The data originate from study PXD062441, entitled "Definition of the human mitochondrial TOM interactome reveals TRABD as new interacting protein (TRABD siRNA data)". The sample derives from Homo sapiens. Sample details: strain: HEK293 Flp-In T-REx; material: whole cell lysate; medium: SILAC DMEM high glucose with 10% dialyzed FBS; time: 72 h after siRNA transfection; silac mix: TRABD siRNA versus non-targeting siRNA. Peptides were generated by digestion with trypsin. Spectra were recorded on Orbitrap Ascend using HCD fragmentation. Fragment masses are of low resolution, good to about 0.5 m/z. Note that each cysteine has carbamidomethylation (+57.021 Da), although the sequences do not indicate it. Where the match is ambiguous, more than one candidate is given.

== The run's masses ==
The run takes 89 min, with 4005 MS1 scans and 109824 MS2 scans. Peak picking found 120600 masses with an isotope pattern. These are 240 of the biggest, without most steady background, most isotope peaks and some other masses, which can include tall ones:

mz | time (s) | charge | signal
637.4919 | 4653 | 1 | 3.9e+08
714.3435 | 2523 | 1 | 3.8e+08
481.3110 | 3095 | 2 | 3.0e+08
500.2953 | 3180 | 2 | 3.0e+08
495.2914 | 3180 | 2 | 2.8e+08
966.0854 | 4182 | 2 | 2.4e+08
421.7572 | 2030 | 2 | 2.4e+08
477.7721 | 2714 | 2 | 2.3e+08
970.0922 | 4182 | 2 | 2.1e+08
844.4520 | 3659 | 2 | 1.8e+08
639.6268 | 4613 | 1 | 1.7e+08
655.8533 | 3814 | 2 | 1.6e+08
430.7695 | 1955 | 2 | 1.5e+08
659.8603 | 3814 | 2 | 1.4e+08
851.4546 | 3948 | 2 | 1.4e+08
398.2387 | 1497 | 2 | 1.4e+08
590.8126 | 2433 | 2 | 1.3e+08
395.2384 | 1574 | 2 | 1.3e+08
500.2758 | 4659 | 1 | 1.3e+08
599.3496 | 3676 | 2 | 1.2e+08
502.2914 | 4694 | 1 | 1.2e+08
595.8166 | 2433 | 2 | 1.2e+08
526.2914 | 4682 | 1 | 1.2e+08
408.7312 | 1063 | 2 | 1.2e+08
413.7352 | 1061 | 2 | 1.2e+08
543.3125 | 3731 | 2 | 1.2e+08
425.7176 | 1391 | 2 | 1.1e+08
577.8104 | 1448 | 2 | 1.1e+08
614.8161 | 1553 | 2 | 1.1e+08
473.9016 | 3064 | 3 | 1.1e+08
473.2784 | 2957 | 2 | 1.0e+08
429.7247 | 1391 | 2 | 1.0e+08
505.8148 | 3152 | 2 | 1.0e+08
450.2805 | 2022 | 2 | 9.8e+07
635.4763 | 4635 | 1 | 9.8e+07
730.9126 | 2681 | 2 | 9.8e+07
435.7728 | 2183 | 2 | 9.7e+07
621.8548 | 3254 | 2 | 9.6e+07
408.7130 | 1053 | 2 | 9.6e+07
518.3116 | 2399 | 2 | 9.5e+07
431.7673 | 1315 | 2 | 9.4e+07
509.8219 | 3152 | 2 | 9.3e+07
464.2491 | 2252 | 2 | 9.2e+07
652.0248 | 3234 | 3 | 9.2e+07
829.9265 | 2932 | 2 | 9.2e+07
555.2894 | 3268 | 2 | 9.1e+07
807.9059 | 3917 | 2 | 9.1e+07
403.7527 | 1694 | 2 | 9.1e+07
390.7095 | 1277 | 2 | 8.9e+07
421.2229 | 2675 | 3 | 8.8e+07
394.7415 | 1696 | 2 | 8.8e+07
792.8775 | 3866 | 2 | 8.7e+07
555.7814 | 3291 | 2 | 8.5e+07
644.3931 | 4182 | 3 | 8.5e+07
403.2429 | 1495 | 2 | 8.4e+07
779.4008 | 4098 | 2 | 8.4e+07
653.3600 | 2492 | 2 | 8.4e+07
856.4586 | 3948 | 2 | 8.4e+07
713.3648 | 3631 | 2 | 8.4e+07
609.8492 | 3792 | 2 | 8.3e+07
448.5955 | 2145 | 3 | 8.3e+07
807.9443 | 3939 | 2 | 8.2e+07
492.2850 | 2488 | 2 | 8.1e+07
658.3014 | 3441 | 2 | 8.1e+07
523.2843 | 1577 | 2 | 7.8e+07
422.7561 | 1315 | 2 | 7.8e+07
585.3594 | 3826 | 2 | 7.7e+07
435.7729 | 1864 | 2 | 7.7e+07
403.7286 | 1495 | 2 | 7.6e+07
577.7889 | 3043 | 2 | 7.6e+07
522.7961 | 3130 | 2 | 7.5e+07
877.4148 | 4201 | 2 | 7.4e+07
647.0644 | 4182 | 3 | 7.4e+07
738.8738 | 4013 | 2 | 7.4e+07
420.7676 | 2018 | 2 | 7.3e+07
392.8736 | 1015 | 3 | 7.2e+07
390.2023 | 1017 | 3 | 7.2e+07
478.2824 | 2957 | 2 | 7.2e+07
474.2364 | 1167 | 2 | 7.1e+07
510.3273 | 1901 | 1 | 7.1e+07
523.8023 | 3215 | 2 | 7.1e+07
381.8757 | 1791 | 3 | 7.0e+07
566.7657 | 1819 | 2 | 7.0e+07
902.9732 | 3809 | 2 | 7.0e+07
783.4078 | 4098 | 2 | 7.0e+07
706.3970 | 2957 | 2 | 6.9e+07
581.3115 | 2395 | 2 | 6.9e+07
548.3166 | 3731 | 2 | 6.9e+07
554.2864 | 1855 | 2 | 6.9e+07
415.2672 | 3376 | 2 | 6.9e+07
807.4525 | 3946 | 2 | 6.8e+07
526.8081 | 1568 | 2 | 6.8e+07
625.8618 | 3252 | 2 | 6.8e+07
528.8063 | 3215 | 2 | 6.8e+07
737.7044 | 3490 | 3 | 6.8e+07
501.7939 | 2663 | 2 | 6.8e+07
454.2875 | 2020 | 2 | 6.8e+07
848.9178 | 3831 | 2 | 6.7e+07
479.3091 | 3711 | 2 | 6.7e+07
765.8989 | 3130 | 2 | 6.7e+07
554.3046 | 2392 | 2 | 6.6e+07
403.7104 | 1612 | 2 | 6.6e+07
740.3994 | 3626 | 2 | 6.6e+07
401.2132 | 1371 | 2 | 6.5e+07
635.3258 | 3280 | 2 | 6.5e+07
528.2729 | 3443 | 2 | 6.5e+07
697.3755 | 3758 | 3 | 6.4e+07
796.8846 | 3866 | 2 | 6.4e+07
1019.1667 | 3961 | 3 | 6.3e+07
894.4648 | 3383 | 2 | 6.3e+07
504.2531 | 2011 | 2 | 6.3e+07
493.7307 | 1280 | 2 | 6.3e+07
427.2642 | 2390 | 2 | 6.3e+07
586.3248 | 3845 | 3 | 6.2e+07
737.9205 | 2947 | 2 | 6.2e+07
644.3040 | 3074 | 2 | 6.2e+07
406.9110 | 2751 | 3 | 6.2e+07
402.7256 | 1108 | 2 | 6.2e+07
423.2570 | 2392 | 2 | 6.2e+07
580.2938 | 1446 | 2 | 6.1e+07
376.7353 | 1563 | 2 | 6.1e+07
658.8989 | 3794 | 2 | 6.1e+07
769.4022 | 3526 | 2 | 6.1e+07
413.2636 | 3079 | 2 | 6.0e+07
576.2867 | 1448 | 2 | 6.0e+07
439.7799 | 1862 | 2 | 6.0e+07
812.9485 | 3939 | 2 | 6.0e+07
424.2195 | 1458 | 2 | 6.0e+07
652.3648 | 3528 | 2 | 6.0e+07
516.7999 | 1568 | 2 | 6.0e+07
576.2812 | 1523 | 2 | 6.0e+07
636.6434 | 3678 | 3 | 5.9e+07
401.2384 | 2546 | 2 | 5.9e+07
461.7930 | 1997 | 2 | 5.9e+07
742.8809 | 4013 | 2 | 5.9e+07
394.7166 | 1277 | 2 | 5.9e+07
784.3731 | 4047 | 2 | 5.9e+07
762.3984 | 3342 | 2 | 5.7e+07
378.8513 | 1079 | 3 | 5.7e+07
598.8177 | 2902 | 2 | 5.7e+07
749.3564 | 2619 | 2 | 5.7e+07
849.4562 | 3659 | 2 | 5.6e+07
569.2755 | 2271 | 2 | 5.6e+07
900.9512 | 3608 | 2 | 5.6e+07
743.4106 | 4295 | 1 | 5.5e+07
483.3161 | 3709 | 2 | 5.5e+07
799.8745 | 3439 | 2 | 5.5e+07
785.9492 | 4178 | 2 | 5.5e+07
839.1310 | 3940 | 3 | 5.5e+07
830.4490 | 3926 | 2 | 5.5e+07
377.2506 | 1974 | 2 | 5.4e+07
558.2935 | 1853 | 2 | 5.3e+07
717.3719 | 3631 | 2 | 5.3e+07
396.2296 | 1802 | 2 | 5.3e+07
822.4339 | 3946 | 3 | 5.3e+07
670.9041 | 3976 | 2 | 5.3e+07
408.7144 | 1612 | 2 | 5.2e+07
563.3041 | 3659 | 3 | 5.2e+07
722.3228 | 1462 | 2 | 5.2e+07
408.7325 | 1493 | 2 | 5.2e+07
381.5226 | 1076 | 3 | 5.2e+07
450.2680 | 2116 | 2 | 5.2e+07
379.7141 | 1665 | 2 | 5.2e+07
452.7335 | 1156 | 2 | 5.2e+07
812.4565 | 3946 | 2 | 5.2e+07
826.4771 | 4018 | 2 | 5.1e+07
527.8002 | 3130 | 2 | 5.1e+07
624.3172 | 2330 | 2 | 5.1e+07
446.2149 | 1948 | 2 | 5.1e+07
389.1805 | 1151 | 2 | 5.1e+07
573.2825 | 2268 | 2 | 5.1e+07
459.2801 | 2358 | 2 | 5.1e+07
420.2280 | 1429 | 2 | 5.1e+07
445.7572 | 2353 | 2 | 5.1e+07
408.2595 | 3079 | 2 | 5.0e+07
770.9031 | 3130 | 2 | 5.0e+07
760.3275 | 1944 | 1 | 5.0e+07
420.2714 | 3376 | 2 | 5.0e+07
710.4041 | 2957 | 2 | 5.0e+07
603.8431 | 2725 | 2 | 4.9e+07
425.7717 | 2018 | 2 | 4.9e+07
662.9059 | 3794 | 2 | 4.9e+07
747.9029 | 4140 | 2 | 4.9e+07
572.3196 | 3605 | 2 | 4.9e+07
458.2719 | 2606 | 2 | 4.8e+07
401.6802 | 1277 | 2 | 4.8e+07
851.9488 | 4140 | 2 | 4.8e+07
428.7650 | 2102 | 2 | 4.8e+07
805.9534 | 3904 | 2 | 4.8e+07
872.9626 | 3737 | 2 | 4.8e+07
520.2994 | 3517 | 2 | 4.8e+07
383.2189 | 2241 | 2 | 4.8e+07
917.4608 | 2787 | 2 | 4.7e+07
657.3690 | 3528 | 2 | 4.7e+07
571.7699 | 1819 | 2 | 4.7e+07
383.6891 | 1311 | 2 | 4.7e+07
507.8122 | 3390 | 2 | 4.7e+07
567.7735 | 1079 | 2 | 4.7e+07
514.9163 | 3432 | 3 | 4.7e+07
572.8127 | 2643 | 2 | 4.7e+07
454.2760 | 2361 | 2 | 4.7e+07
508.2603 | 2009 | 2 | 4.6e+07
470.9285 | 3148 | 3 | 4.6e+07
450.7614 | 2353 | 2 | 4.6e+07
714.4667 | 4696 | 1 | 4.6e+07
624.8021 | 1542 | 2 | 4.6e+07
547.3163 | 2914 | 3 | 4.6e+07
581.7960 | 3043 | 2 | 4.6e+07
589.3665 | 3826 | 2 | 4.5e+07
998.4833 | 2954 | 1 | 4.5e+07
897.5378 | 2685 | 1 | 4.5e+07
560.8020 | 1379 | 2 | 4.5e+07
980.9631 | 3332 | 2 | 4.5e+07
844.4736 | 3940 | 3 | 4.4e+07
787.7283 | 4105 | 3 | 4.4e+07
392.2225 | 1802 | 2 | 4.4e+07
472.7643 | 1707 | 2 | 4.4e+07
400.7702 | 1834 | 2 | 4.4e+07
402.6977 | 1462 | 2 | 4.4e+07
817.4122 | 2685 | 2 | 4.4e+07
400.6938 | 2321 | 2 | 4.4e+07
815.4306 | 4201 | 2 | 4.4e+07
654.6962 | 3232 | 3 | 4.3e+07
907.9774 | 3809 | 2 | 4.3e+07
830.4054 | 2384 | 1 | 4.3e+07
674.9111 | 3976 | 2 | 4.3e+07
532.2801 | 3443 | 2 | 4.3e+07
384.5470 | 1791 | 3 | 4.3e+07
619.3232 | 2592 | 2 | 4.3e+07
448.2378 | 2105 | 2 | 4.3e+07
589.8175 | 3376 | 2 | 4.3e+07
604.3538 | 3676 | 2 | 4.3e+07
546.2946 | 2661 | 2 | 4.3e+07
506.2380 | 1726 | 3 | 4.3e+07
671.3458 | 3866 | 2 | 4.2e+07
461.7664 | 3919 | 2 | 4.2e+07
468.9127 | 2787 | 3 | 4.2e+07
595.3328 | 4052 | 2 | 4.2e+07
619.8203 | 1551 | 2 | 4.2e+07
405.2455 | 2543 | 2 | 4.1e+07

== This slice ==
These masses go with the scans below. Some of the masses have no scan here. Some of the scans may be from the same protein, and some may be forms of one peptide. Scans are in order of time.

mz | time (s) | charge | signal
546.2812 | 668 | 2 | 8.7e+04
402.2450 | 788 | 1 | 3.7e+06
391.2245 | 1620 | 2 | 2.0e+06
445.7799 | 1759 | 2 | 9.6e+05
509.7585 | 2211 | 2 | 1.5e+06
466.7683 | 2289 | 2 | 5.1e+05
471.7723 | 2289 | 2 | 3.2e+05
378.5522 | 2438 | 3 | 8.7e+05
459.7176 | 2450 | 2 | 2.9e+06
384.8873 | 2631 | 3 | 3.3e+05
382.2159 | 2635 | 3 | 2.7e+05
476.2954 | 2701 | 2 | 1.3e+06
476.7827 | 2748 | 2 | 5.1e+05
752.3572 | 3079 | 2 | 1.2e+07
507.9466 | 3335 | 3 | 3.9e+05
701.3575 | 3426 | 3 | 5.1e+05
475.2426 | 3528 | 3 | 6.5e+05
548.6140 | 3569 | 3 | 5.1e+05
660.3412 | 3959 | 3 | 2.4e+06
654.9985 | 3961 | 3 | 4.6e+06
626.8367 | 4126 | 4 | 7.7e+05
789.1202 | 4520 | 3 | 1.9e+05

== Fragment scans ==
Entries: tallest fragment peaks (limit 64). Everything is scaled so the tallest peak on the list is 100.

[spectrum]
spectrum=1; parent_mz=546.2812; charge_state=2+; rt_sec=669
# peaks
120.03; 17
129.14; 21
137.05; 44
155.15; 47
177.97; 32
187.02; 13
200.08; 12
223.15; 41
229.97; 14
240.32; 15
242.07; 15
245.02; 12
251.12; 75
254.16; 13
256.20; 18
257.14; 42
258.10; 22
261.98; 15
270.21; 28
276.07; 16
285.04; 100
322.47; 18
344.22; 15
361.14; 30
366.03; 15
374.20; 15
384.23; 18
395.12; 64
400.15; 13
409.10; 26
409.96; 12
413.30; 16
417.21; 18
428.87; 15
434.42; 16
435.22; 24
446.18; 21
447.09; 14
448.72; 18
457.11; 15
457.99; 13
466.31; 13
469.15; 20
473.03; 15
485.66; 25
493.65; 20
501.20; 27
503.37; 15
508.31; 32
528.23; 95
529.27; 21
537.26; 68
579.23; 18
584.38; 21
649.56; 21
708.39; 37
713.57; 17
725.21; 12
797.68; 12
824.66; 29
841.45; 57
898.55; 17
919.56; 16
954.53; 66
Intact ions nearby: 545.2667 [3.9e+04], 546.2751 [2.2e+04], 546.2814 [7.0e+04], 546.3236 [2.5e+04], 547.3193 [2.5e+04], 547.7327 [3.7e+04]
Fragment assignments: 155.15 [y1 +K(+8.01)] | 256.20 [y2 +T] | 384.23 [y3 +Q] | 257.14 [y4(2+) +E] | 584.38 [y5 +A] | 841.45 [y7 +QE] | 954.53 [y8 +L] | 251.12 [b2 +HL] | 508.31 [b4 +QE] | 579.23 [b5 +A] | 708.39 [b6 +E] | 137.05 [y1-H2O] | 361.14 [b3-H2O] | 223.15 [a2] | 537.26 [parent-H2O(2+)]
Proposed peptide: HLQEAEQTK(+8.01) (high, 99%)

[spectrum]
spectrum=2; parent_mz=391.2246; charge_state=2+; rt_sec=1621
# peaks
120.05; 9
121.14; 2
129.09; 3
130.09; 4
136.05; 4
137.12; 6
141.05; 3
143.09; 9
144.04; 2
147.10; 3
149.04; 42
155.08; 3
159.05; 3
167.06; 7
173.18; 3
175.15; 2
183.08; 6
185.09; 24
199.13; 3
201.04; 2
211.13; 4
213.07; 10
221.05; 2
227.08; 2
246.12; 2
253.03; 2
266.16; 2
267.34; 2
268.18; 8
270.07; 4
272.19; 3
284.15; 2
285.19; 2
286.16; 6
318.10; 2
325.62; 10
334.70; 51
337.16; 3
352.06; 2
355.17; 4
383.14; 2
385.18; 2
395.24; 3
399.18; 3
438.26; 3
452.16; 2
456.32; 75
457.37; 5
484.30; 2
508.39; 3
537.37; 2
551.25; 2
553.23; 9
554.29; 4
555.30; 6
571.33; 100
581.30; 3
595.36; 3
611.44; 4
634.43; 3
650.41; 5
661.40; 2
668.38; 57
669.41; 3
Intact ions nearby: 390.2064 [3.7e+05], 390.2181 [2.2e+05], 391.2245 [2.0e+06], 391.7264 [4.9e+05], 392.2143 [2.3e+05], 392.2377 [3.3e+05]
Fragment assignments: 185.09 [y1 +R(+10.01)] | 286.16 [y2 +T] | 399.18 [y3 +L] | 456.32 [y4 +G] | 571.33 [y5 +D] | 668.38 [y6 +P] | 334.70 [y6(2+)] | 211.13 [b2 +LP] | 268.18 [y2-H2O] | 438.26 [y4-H2O] | 553.23 [y5-H2O] | 650.41 [y6-H2O] | 325.62 [y6-H2O(2+)] | 183.08 [a2] | 457.37 [y4 13C] | 669.41 [y6 13C]
Proposed peptide: LPDGLTR(+10.01) (high, 99%)

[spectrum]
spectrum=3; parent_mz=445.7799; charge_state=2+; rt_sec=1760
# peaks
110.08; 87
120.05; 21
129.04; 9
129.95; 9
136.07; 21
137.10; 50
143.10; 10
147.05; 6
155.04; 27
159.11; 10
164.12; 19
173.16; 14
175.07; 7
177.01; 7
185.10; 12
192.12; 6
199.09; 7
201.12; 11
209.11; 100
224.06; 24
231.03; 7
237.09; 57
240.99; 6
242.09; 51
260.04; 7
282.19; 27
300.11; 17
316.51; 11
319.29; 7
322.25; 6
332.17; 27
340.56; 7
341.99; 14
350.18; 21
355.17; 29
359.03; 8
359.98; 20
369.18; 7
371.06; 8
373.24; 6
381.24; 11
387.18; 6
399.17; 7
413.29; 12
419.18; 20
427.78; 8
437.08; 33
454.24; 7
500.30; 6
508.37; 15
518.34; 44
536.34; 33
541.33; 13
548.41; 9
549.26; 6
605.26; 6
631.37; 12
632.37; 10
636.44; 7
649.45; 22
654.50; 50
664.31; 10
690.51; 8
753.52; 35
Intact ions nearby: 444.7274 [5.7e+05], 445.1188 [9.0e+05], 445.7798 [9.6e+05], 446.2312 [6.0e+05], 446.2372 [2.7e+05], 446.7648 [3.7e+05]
Fragment assignments: 155.04 [y1 +K(+8.01)] | 242.09 [y2 +S] | 355.17 [y3 +L] | 454.24 [y4 +V] | 541.33 [y5 +S] | 654.50 [y6 +L] | 753.52 [y7 +V] | 237.09 [b2 +HV] | 350.18 [b3 +L] | 536.34 [b5 +SV] | 649.45 [b6 +L] | 137.10 [y1-H2O] | 224.06 [y2-H2O] | 636.44 [y6-H2O] | 332.17 [b3-H2O] | 419.18 [b4-H2O] | 518.34 [b5-H2O] | 631.37 [b6-H2O] | 209.11 [a2] | 322.25 [a3]
Proposed peptide: HVLSVLSK(+8.01) (high, 99%)

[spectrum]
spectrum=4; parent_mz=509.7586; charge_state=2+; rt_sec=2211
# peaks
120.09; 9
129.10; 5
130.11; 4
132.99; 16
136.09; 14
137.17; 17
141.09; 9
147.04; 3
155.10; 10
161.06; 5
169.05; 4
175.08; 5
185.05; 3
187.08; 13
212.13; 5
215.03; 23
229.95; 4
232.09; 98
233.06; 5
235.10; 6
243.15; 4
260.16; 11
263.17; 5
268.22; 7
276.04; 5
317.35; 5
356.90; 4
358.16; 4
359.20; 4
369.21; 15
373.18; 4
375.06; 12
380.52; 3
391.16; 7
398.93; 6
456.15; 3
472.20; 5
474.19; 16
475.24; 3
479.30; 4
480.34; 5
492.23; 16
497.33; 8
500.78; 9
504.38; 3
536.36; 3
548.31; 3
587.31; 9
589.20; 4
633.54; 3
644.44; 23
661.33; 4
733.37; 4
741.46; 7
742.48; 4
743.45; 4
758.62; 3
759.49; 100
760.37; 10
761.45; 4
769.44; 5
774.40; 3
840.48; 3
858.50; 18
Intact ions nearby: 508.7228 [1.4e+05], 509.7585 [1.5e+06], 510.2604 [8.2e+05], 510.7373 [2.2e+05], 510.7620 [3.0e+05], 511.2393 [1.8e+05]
Fragment assignments: 155.10 [y1 +K(+8.01)] | 268.22 [y2 +L] | 369.21 [y3 +T] | 497.33 [y4 +Q] | 644.44 [y5 +F] | 759.49 [y6 +D] | 858.50 [y7 +V] | 260.16 [b2 +CV] | 375.06 [b3 +D] | 137.17 [y1-H2O] | 479.30 [y4-H2O] | 480.34 [y4-NH3] | 741.46 [y6-H2O] | 840.48 [y7-H2O] | 733.37 [b6-H2O] | 132.99 [a1] | 232.09 [a2] | 500.78 [parent-H2O(2+)] | 120.09 [imm. F] | 760.37 [y6 13C]
Proposed peptide: CVDFQTLK(+8.01) (high, 99%)

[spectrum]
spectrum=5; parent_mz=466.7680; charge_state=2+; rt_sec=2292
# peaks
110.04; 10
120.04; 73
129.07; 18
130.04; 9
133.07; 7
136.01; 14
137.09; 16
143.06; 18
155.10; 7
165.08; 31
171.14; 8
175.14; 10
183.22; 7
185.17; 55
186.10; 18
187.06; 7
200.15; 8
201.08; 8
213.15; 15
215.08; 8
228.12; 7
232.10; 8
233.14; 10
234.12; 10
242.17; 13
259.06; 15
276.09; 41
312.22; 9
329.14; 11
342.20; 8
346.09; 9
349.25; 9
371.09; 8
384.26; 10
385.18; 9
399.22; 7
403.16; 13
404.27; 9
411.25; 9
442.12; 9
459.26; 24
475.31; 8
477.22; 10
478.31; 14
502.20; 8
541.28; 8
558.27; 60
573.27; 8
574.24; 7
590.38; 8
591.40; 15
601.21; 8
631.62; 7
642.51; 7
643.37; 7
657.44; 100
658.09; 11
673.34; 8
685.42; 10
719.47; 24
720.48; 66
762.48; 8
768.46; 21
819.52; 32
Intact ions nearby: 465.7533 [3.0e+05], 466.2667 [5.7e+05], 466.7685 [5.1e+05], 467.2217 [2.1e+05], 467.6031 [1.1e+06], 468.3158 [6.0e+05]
Fragment assignments: 175.14 [y1 +R] | 232.10 [y2 +G] | 346.09 [y3 +N] | 459.26 [y4 +I] | 558.27 [y5 +V] | 657.44 [y6 +V] | 276.09 [b2 +FQ] | 215.08 [y2-NH3] | 541.28 [y5-NH3] | 768.46 [y7-NH3] | 259.06 [b2-NH3] | 673.34 [a6] | 329.14 [y3-NH3 or y6(2+)]
Proposed peptide: FQVVINGR (high, 99%)

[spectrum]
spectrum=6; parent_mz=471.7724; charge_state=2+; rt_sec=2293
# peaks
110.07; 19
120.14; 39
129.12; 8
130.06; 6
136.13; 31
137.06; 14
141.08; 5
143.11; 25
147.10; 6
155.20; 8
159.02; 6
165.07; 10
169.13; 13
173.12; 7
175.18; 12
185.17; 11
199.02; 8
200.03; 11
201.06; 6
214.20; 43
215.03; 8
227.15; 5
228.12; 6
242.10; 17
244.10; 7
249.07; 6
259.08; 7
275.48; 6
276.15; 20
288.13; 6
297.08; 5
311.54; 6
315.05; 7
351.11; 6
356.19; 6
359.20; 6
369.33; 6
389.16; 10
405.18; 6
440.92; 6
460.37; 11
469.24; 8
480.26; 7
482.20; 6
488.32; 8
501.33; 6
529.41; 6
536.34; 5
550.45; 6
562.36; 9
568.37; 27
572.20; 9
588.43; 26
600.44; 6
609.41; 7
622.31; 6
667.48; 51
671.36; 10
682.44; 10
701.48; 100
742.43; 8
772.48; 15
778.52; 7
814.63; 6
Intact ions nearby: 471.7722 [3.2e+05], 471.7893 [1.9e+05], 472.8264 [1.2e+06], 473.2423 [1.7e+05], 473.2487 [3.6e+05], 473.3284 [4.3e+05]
Against scan 5, the neutral mass is about 10.01 Da heavier. Shared peaks include that scan's b2. Moved by the same mass: scan 5's y1 to 185.17, y2 to 242.10, y3 to 356.19, y4 to 469.24, y5 to 568.37.
Fragment assignments: 185.17 [y1 +R(+10.01)] | 242.10 [y2 +G] | 356.19 [y3 +N] | 469.24 [y4 +I] | 568.37 [y5 +V] | 667.48 [y6 +V] | 276.15 [b2 +FQ] | 701.48 [b6] | 778.52 [y7-NH3] | 259.08 [b2-NH3]
Proposed peptide: FQVVINGR(+10.01) (high, 99%)

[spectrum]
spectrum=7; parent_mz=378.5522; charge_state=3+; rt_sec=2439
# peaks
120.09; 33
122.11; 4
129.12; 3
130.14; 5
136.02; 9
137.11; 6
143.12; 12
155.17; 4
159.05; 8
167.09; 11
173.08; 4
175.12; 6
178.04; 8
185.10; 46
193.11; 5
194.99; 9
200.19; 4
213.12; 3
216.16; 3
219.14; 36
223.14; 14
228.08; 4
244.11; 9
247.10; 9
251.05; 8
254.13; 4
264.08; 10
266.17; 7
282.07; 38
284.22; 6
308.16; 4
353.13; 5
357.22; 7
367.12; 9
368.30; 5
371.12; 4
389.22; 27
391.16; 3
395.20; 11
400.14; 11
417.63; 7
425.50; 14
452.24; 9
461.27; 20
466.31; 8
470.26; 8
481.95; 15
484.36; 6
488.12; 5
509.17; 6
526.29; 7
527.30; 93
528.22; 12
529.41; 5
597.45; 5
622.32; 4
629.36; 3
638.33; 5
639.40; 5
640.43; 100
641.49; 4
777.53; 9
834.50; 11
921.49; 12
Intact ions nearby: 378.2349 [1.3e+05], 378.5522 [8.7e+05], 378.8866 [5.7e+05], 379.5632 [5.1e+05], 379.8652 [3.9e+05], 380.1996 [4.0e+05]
Fragment assignments: 185.10 [y1 +R(+10.01)] | 284.22 [y2 +V] | 470.26 [y3 +W] | 527.30 [y4 +G] | 264.08 [y4(2+)] | 640.43 [y5 +L] | 777.53 [y6 +H] | 389.22 [y6(2+)] | 834.50 [y7 +G] | 921.49 [y8 +S] | 461.27 [y8(2+)] | 213.12 [b2 +VI] | 357.22 [b4 +SG] | 167.09 [y1-H2O] | 266.17 [y2-H2O] | 452.24 [y3-H2O or y8-H2O(2+)] | 466.31 [b9-H2O(2+) or a5] | 159.05 [imm. W] | 528.22 [y4 13C] | 641.49 [y5 13C]
Proposed peptide: VISGHLGWVR(+10.01) (high, 99%)

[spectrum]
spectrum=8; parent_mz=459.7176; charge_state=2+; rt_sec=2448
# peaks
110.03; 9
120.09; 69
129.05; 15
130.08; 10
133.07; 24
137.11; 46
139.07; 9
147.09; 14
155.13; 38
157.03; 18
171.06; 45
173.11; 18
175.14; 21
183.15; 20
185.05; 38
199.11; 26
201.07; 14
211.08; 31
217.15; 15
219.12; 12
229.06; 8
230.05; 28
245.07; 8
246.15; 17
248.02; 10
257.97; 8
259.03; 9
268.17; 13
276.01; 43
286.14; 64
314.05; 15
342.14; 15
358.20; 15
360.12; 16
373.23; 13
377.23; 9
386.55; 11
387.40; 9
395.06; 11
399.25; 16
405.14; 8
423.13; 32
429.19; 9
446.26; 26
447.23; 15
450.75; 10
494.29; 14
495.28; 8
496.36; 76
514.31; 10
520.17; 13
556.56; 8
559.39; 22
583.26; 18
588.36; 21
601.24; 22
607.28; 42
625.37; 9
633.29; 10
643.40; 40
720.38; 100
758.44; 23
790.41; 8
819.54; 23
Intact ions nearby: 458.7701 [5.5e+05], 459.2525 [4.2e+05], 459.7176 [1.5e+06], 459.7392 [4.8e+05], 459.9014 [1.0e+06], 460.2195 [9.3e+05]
Fragment assignments: 155.13 [y1 +K(+8.01)] | 286.14 [y2 +M] | 399.25 [y3 +I] | 496.36 [y4 +P] | 643.40 [y5 +F] | 758.44 [y6 +D] | 276.01 [b2 +CD] | 423.13 [b3 +F] | 520.17 [b4 +P] | 633.29 [b5 +I] | 137.11 [y1-H2O] | 268.17 [y2-H2O] | 257.97 [b2-H2O] | 405.14 [b3-H2O] | 133.07 [a1] | 248.02 [a2] | 395.06 [a3] | 450.75 [parent-H2O(2+)] | 120.09 [imm. F]
Proposed peptide: CDFPIMK(+8.01) (high, 99%)

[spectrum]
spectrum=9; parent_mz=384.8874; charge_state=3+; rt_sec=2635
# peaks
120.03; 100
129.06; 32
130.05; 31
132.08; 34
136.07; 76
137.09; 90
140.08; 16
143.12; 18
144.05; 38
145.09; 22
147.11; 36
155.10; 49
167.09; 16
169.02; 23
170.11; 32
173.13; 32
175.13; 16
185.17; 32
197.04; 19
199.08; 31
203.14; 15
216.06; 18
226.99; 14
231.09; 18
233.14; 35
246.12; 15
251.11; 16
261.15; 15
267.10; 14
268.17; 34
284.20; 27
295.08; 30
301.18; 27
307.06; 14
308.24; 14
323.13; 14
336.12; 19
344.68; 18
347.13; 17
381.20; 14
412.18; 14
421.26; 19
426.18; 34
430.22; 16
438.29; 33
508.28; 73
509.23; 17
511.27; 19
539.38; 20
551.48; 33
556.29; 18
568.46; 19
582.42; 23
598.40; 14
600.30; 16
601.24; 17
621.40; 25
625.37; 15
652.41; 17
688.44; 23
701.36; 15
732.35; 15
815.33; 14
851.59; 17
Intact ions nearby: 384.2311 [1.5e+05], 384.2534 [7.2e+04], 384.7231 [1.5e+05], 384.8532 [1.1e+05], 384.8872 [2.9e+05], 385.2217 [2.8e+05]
Fragment assignments: 155.10 [y1 +K(+8.01)] | 268.17 [y2 +L] | 381.20 [y3 +L] | 438.29 [y4 +G] | 551.48 [y5 +L] | 688.44 [y6 +H] | 344.68 [y6(2+)] | 851.59 [y7 +Y] | 426.18 [y7(2+)] | 173.13 [b2 +AT] | 137.09 [y1-H2O] | 251.11 [y2-NH3] | 421.26 [y4-NH3] | 136.07 [imm. Y]
Proposed peptide: ATEYHLGLLK(+8.01) (high, 99%)

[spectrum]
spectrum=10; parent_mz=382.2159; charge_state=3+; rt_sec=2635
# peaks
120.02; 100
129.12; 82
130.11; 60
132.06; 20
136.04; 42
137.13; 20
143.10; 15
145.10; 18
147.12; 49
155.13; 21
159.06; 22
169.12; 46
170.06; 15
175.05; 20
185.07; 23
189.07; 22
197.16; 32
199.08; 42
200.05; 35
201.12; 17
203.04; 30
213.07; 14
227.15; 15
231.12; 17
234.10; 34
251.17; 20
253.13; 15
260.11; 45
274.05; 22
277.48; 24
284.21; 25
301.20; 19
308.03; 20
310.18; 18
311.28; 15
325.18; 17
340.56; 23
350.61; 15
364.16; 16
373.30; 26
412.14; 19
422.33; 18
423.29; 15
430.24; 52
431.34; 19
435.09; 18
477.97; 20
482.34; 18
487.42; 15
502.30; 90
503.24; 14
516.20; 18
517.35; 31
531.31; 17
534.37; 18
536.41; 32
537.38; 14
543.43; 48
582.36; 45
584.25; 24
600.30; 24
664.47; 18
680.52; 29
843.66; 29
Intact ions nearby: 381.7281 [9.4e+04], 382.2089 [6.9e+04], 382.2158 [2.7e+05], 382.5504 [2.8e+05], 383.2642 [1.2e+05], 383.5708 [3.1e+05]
Relative to scan 9, this peptide measures about 8.01 Da lighter. Shifted by that mass: that scan's y1 to 147.12, y2 to 260.11, y3 to 373.30, y4 to 430.24, y5 to 543.43.
Fragment assignments: 147.12 [y1 +K] | 260.11 [y2 +L] | 373.30 [y3 +L] | 430.24 [y4 +G] | 543.43 [y5 +L] | 680.52 [y6 +H] | 843.66 [y7 +Y] | 422.33 [y7(2+)] | 129.12 [y1-H2O] | 155.13 [b2-H2O] | 284.21 [b3-H2O] | 145.10 [a2] | 136.04 [imm. Y] | 431.34 [y4 13C]
Proposed peptide: ATEYHLGLLK (high, 99%)

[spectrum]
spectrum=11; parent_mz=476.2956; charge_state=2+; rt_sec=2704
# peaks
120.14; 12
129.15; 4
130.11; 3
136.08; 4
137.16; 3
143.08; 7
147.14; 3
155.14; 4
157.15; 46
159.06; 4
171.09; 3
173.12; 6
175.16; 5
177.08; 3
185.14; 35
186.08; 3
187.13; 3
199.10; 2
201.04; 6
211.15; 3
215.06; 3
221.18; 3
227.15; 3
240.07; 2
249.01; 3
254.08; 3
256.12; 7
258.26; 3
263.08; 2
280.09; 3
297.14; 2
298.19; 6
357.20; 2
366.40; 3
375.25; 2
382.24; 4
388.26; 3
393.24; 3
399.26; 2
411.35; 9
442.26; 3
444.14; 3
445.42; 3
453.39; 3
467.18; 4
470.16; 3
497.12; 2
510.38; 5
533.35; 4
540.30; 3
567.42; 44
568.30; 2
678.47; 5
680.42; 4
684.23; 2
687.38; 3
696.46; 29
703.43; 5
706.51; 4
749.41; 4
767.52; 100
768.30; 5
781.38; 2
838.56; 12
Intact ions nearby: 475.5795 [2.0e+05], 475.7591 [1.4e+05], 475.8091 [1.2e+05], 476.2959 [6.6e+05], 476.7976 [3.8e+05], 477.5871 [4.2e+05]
Fragment assignments: 298.19 [y2 +LR(+10.01)] | 411.35 [y3 +L] | 510.38 [y4 +V] | 567.42 [y5 +G] | 696.46 [y6 +E] | 767.52 [y7 +A] | 256.12 [b3 +ALA] | 442.26 [b5 +EG] | 678.47 [y6-H2O] | 157.15 [a2] | 185.14 [y1 or b2] | 568.30 [y5 13C]
Proposed peptide: ALAEGVLLR(+10.01) (high, 99%)

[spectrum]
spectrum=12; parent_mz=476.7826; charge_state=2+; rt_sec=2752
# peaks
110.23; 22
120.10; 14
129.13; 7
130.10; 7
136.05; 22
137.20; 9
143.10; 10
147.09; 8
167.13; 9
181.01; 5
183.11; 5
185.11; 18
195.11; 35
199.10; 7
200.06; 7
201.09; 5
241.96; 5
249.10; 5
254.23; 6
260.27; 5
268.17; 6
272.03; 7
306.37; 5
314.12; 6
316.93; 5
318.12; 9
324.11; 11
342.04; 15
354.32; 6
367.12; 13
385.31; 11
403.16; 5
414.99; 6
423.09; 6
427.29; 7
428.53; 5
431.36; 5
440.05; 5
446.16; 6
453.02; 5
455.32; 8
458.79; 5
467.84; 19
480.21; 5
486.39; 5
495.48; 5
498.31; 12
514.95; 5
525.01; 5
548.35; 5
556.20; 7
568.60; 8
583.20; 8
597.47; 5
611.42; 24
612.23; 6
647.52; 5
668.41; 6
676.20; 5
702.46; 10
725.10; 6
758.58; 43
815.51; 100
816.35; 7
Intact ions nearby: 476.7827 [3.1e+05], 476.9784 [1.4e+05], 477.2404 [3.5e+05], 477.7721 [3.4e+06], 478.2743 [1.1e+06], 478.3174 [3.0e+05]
Fragment assignments: 185.11 [y1 +R(+10.01)] | 272.03 [y2 +S] | 385.31 [y3 +L] | 498.31 [y4 +I] | 611.42 [y5 +L] | 758.58 [y6 +F] | 815.51 [y7 +G] | 195.11 [b2 +HG] | 342.04 [b3 +F] | 455.32 [b4 +L] | 254.23 [y2-H2O] | 367.12 [y3-H2O] | 324.11 [b3-H2O] | 314.12 [a3] | 167.13 [a2 or y1-H2O] | 467.84 [parent-H2O(2+)] | 120.10 [imm. F] | 612.23 [y5 13C] | 816.35 [y7 13C]
Proposed peptide: HGFLILSR(+10.01) (high, 99%)

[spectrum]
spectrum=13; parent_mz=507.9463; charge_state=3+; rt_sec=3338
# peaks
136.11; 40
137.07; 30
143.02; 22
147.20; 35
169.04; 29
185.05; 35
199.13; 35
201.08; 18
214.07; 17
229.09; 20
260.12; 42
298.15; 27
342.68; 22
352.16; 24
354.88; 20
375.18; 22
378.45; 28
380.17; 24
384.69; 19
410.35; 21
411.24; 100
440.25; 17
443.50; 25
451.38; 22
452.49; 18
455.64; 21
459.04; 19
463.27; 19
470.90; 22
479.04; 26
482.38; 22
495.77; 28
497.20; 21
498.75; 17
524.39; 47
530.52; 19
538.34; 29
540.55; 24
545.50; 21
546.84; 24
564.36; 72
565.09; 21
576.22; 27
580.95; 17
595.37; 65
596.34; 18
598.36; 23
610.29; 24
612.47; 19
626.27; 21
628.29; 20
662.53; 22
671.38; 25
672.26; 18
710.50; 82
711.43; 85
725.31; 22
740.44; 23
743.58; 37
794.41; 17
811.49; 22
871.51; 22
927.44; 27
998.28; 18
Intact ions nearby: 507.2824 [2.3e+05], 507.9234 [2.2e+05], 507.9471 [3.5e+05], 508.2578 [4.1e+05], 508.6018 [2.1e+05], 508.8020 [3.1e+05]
Fragment assignments: 185.05 [y1 +R(+10.01)] | 298.15 [y2 +L] | 411.24 [y3 +I] | 524.39 [y4 +I] | 595.37 [y5 +A] | 710.50 [y6 +D] | 811.49 [y7 +T] | 352.16 [b3 +GQR(+10.01)] | 564.36 [b5 +PD] | 711.43 [b6 +F] | 927.44 [b8 +TD] | 998.28 [b9 +A] | 169.04 [b2-NH3] | 596.34 [y5 13C]
Proposed peptide: GQR(+10.01)PDFTDAIILR(+10.01) (high, 99%)

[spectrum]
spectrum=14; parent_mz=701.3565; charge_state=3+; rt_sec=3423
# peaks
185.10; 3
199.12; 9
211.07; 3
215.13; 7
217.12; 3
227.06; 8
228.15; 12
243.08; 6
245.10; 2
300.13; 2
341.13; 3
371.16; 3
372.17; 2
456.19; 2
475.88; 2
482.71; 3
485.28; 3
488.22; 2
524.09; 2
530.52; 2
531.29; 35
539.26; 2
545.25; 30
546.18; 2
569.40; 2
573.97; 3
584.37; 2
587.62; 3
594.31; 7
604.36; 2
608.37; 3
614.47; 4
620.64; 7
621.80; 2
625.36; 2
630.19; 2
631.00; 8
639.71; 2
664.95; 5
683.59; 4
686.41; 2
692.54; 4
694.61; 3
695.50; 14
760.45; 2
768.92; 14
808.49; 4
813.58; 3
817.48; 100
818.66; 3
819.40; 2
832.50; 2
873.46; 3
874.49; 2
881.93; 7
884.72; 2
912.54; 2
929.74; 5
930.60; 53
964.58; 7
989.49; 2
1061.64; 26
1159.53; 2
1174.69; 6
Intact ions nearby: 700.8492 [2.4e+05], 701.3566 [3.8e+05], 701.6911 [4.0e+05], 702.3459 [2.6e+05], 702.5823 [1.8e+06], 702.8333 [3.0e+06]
Fragment assignments: 185.10 [y1 +R(+10.01)] | 594.31 [y6] | 760.45 [y7 +R(+10.01)] | 573.97 [y10(2+) +CLL] | 631.00 [y11(2+) +N] | 768.92 [y13(2+) +FE] | 817.48 [y14(2+) +P] | 545.25 [y14(3+)] | 881.93 [y15(2+) +E] | 930.60 [y16(2+) +P] | 243.08 [b2 +IE] | 215.13 [a2]
Proposed peptide: IEPEPFENCLLR(+10.01)PGSPAR(+10.01) (high, 99%)

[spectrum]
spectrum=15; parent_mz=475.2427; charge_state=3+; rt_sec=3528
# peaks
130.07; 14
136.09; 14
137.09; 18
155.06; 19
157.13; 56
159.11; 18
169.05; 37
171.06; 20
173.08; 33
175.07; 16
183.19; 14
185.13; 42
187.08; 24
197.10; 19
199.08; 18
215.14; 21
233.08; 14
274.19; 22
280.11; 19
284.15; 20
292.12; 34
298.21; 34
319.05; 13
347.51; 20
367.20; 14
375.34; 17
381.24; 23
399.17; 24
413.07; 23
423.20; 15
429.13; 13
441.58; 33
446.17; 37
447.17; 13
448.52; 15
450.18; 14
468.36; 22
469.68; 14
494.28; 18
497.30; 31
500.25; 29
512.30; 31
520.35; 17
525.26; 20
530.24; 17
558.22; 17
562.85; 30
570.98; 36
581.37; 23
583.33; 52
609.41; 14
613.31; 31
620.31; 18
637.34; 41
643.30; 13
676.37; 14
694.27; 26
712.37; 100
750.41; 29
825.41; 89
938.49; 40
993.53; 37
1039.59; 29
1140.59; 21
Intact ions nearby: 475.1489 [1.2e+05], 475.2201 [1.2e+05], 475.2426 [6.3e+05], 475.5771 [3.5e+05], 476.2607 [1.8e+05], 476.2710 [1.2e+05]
Fragment assignments: 155.06 [y1 +K(+8.01)] | 292.12 [y2 +H] | 423.20 [y3 +M] | 583.33 [y4 +C] | 712.37 [y5 +E] | 825.41 [y6 +L] | 938.49 [y7 +L] | 1039.59 [y8 +T] | 520.35 [y8(2+)] | 1140.59 [y9 +T] | 570.98 [y9(2+)] | 620.31 [y10(2+) +V] | 185.13 [b2 +SP] | 284.15 [b3 +V] | 274.19 [y2-H2O] | 694.27 [y5-H2O] | 367.20 [b4-H2O] | 468.36 [b5-H2O] | 581.37 [b6-H2O] | 157.13 [a2]
Proposed peptide: SPVTTLLECMHK(+8.01) (high, 99%)

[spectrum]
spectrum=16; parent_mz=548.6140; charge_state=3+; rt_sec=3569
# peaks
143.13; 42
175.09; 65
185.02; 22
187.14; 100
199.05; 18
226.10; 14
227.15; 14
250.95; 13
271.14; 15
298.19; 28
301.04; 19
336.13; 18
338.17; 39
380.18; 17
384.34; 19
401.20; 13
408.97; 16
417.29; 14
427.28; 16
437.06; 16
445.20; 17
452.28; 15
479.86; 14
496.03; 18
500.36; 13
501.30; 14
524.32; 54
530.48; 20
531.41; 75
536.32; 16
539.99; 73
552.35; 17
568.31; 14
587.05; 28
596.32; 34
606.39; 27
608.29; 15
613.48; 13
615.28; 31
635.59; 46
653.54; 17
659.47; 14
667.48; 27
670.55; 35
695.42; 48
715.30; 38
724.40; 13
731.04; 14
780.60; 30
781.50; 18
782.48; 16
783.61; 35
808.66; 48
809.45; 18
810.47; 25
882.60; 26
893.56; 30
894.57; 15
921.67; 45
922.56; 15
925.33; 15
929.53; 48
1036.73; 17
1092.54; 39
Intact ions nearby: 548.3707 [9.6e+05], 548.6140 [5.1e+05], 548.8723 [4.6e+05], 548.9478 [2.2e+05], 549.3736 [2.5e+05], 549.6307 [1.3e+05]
Fragment assignments: 185.02 [y1 +R(+10.01)] | 298.19 [y2 +L] | 427.28 [y3 +E] | 524.32 [y4 +P] | 929.53 [y7 +FEE] | 1092.54 [y8 +Y] | 615.28 [y9(2+) +H] | 552.35 [b5] | 187.14 [a2] | 715.30 [y11(2+) or b6]
Proposed peptide: TLSLHYFEEPELR(+10.01) (high, 99%)

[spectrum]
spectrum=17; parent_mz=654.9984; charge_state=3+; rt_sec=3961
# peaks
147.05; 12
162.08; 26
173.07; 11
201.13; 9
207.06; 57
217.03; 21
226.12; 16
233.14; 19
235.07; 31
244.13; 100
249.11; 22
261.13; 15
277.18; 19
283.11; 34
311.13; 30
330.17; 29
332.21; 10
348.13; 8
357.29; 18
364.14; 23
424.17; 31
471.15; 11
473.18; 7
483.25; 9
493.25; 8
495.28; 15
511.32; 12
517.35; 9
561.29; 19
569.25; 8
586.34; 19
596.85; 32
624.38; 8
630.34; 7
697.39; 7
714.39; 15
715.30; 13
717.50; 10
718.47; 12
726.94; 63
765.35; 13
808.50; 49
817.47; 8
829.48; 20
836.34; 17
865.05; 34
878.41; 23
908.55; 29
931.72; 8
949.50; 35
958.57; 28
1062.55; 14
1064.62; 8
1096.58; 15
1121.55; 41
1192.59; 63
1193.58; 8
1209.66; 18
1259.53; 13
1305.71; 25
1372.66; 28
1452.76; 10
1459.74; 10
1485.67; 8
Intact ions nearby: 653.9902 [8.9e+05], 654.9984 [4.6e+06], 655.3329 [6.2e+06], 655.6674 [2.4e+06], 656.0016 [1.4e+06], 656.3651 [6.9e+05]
Fragment assignments: 147.05 [y1 +K] | 244.13 [y2 +P] | 357.29 [y3 +I] | 586.34 [y5 +ND] | 714.39 [y6 +K] | 829.48 [y7 +D] | 958.57 [y8 +E] | 1121.55 [y9 +Y] | 561.29 [y9(2+)] | 1192.59 [y10 +A] | 596.85 [y10(2+)] | 1305.71 [y11 +L] | 1452.76 [y12 +F] | 726.94 [y12(2+)] | 808.50 [y13(2+) +Y] | 865.05 [y14(2+) +L] | 908.55 [y15(2+) +S] | 235.07 [b2 +FS] | 348.13 [b3 +L] | 511.32 [b4 +Y] | 226.12 [y2-H2O] | 569.25 [y5-NH3] | 697.39 [y6-NH3] | 217.03 [b2-H2O] | 330.17 [b3-H2O] | 493.25 [b4-H2O] | 207.06 [a2] | 483.25 [a4] | 630.34 [a5] | 1193.58 [y10 13C]
Proposed peptide: FSLYFLAYEDKNDIPK (high, 99%)

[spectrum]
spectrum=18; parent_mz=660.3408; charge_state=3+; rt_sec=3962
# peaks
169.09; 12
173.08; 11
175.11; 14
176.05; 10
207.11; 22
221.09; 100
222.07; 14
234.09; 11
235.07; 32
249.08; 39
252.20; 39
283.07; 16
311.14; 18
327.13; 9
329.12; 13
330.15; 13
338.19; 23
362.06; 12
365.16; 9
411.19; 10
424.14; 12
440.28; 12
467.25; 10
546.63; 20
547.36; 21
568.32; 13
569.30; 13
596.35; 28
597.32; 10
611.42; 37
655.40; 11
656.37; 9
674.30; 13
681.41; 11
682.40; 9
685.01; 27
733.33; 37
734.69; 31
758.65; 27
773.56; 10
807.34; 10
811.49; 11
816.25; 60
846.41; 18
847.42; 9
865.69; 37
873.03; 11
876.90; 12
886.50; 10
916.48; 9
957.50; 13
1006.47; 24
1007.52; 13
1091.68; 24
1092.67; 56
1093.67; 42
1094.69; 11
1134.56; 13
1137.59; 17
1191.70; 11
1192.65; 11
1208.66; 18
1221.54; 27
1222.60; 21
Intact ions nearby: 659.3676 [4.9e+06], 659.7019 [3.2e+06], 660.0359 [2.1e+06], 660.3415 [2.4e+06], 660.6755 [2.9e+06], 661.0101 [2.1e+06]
Compared with scan 17, the neutral mass is about 16.03 Da heavier. The peaks in common include scan 17's b2. Moved by the same mass, divided by the ion's charge: scan 17's y9 to 1137.59, y10 to 1208.66, y12(2+) to 734.69, y13(2+) to 816.25, y14(2+) to 873.03.
Fragment assignments: 252.20 [y2 +PK(+8.01)] | 365.16 [y3 +I] | 1137.59 [y9] | 1208.66 [y10 +A] | 734.69 [y12(2+) +FL] | 816.25 [y13(2+) +Y] | 873.03 [y14(2+) +L] | 916.48 [y15(2+) +S] | 611.42 [y15(3+)] | 235.07 [b2 +FS] | 1134.56 [b9] | 234.09 [y2-H2O] | 207.11 [a2]
Proposed peptide: FSLYFLAYEDK(+8.01)NDIPK(+8.01) (high, 99%)

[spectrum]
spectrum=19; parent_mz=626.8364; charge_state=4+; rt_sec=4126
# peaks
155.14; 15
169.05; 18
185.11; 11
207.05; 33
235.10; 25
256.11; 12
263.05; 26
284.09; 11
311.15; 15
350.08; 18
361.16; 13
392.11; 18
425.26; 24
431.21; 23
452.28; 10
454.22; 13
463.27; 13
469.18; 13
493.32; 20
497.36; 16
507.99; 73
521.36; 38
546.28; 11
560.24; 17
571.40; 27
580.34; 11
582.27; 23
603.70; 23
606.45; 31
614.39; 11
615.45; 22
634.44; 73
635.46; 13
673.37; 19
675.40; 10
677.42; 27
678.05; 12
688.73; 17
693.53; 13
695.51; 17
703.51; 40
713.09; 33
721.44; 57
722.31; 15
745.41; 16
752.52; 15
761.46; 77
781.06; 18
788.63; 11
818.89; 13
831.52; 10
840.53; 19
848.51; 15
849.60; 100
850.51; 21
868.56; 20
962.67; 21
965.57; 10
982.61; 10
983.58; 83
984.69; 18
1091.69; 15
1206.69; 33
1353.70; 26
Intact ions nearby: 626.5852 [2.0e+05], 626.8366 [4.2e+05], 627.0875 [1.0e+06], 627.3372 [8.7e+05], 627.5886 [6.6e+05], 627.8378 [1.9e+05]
Fragment assignments: 155.14 [y1 +K(+8.01)] | 452.28 [y4 +ALL] | 615.45 [y5 +Y] | 752.52 [y6 +H] | 849.60 [y7 +P] | 425.26 [y7(2+)] | 962.67 [y8 +L] | 1091.69 [y9 +E] | 1206.69 [y10 +D] | 1353.70 [y11 +F] | 677.42 [y11(2+)] | 713.09 [y12(2+) +A] | 761.46 [y13(2+) +P] | 507.99 [y13(3+)] | 818.89 [y14(2+) +D] | 311.15 [b3 +GSR(+10.01)] | 521.36 [b5 +PL] | 634.44 [b6 +L] | 721.44 [b7 +S] | 361.16 [b7(2+)] | 868.56 [b8 +F] | 983.58 [b9 +D] | 831.52 [y7-H2O] | 703.51 [b7-H2O] | 965.57 [b9-H2O] | 493.32 [a5] | 606.45 [a6] | 840.53 [a8] | 635.46 [b6 13C] | 722.31 [b7 13C] | 984.69 [b9 13C]
Proposed peptide: GSR(+10.01)PLLSFDPAFDELPHYALLK(+8.01) (high, 99%)

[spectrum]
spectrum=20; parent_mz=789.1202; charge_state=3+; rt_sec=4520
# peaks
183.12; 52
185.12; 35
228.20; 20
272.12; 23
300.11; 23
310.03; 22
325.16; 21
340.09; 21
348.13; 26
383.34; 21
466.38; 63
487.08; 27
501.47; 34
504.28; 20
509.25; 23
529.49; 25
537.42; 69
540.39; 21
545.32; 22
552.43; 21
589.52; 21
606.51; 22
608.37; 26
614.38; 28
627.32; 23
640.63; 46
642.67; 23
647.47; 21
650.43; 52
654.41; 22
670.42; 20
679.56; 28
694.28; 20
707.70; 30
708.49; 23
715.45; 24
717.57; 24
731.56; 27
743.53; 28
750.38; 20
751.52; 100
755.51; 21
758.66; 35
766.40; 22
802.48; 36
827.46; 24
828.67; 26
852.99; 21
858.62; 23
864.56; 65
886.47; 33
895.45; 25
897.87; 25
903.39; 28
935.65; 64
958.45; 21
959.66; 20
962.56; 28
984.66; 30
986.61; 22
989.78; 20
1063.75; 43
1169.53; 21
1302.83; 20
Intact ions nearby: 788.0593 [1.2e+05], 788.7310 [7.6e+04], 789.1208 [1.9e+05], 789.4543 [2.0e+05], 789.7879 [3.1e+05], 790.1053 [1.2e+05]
Fragment assignments: 466.38 [y4] | 537.42 [y5 +A] | 650.43 [y6 +L] | 751.52 [y7 +T] | 864.56 [y8 +L] | 935.65 [y9 +A] | 1063.75 [y10 +Q] | 272.12 [b3 +ALS] | 1302.83 [b13] | 858.62 [b17(2+)] | 185.12 [y1 or b2]
Proposed peptide: ALSFLGFSAPTPIQALTLAPAIR(+10.01) (fairly high, 90%)

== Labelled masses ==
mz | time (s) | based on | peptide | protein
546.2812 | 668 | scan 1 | HLQEAEQTK(+8.01) | IPO9
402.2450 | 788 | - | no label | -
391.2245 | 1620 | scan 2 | LPDGLTR(+10.01) | MCM5 (or a close relative)
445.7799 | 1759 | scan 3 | HVLSVLSK(+8.01) | GSS
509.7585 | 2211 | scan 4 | CVDFQTLK(+8.01) | MCM5
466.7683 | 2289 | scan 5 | FQVVINGR | ADAR
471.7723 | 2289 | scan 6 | FQVVINGR(+10.01) | ADAR
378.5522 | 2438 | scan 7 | VISGHLGWVR(+10.01) | PLRG1
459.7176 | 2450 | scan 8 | CDFPIMK(+8.01) | GLO1
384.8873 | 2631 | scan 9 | ATEYHLGLLK(+8.01) | DRG2
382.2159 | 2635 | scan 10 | ATEYHLGLLK | DRG2
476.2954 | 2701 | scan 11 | ALAEGVLLR(+10.01) | GSS
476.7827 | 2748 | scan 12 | HGFLILSR(+10.01) | CPSF1
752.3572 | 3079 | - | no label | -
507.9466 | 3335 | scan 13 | GQR(+10.01)PDFTDAIILR(+10.01) | DRG2
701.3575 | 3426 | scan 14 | IEPEPFENCLLR(+10.01)PGSPAR(+10.01) | GSS
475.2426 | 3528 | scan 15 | SPVTTLLECMHK(+8.01) | ADAR
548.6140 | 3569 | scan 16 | TLSLHYFEEPELR(+10.01) | CPSF1
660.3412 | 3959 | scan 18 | FSLYFLAYEDK(+8.01)NDIPK(+8.01) | GLO1
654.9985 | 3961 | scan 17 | FSLYFLAYEDKNDIPK | GLO1
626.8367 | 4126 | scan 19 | GSR(+10.01)PLLSFDPAFDELPHYALLK(+8.01) | BRIX1
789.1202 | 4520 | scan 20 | ALSFLGFSAPTPIQALTLAPAIR(+10.01) | DDX24

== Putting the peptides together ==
- Scans 2 and 4: 2 peptides of DNA replication licensing factor MCM5 (MCM5, P33992). These scans cover residues 221-228 and 365-371 of its 734 residues. 1 of the peptides could also come from a close relative.
- Scans 3, 11 and 14: 3 peptides of Glutathione synthetase (GSS, P48637). These scans cover residues 26-34, 165-172 and 401-418 of its 474 residues.
- Scans 5, 6 and 15: 2 peptides of Double-stranded RNA-specific adenosine deaminase (ADAR, P55265). These scans cover residues 537-544 and 614-625 of its 1226 residues.
- Scans 8, 17 and 18: 2 peptides of Lactoylglutathione lyase (GLO1, Q04760). These scans cover residues 61-83 of its 184 residues.
- Scans 9, 10 and 13: 2 peptides of Developmentally-regulated GTP-binding protein 2 (DRG2, P55039). These scans cover residues 22-31 and 298-310 of its 364 residues.
- Scans 12 and 16: 2 peptides of Cleavage and polyadenylation specificity factor subunit 1 (CPSF1, Q10570). These scans cover residues 117-129 and 572-579 of its 1443 residues.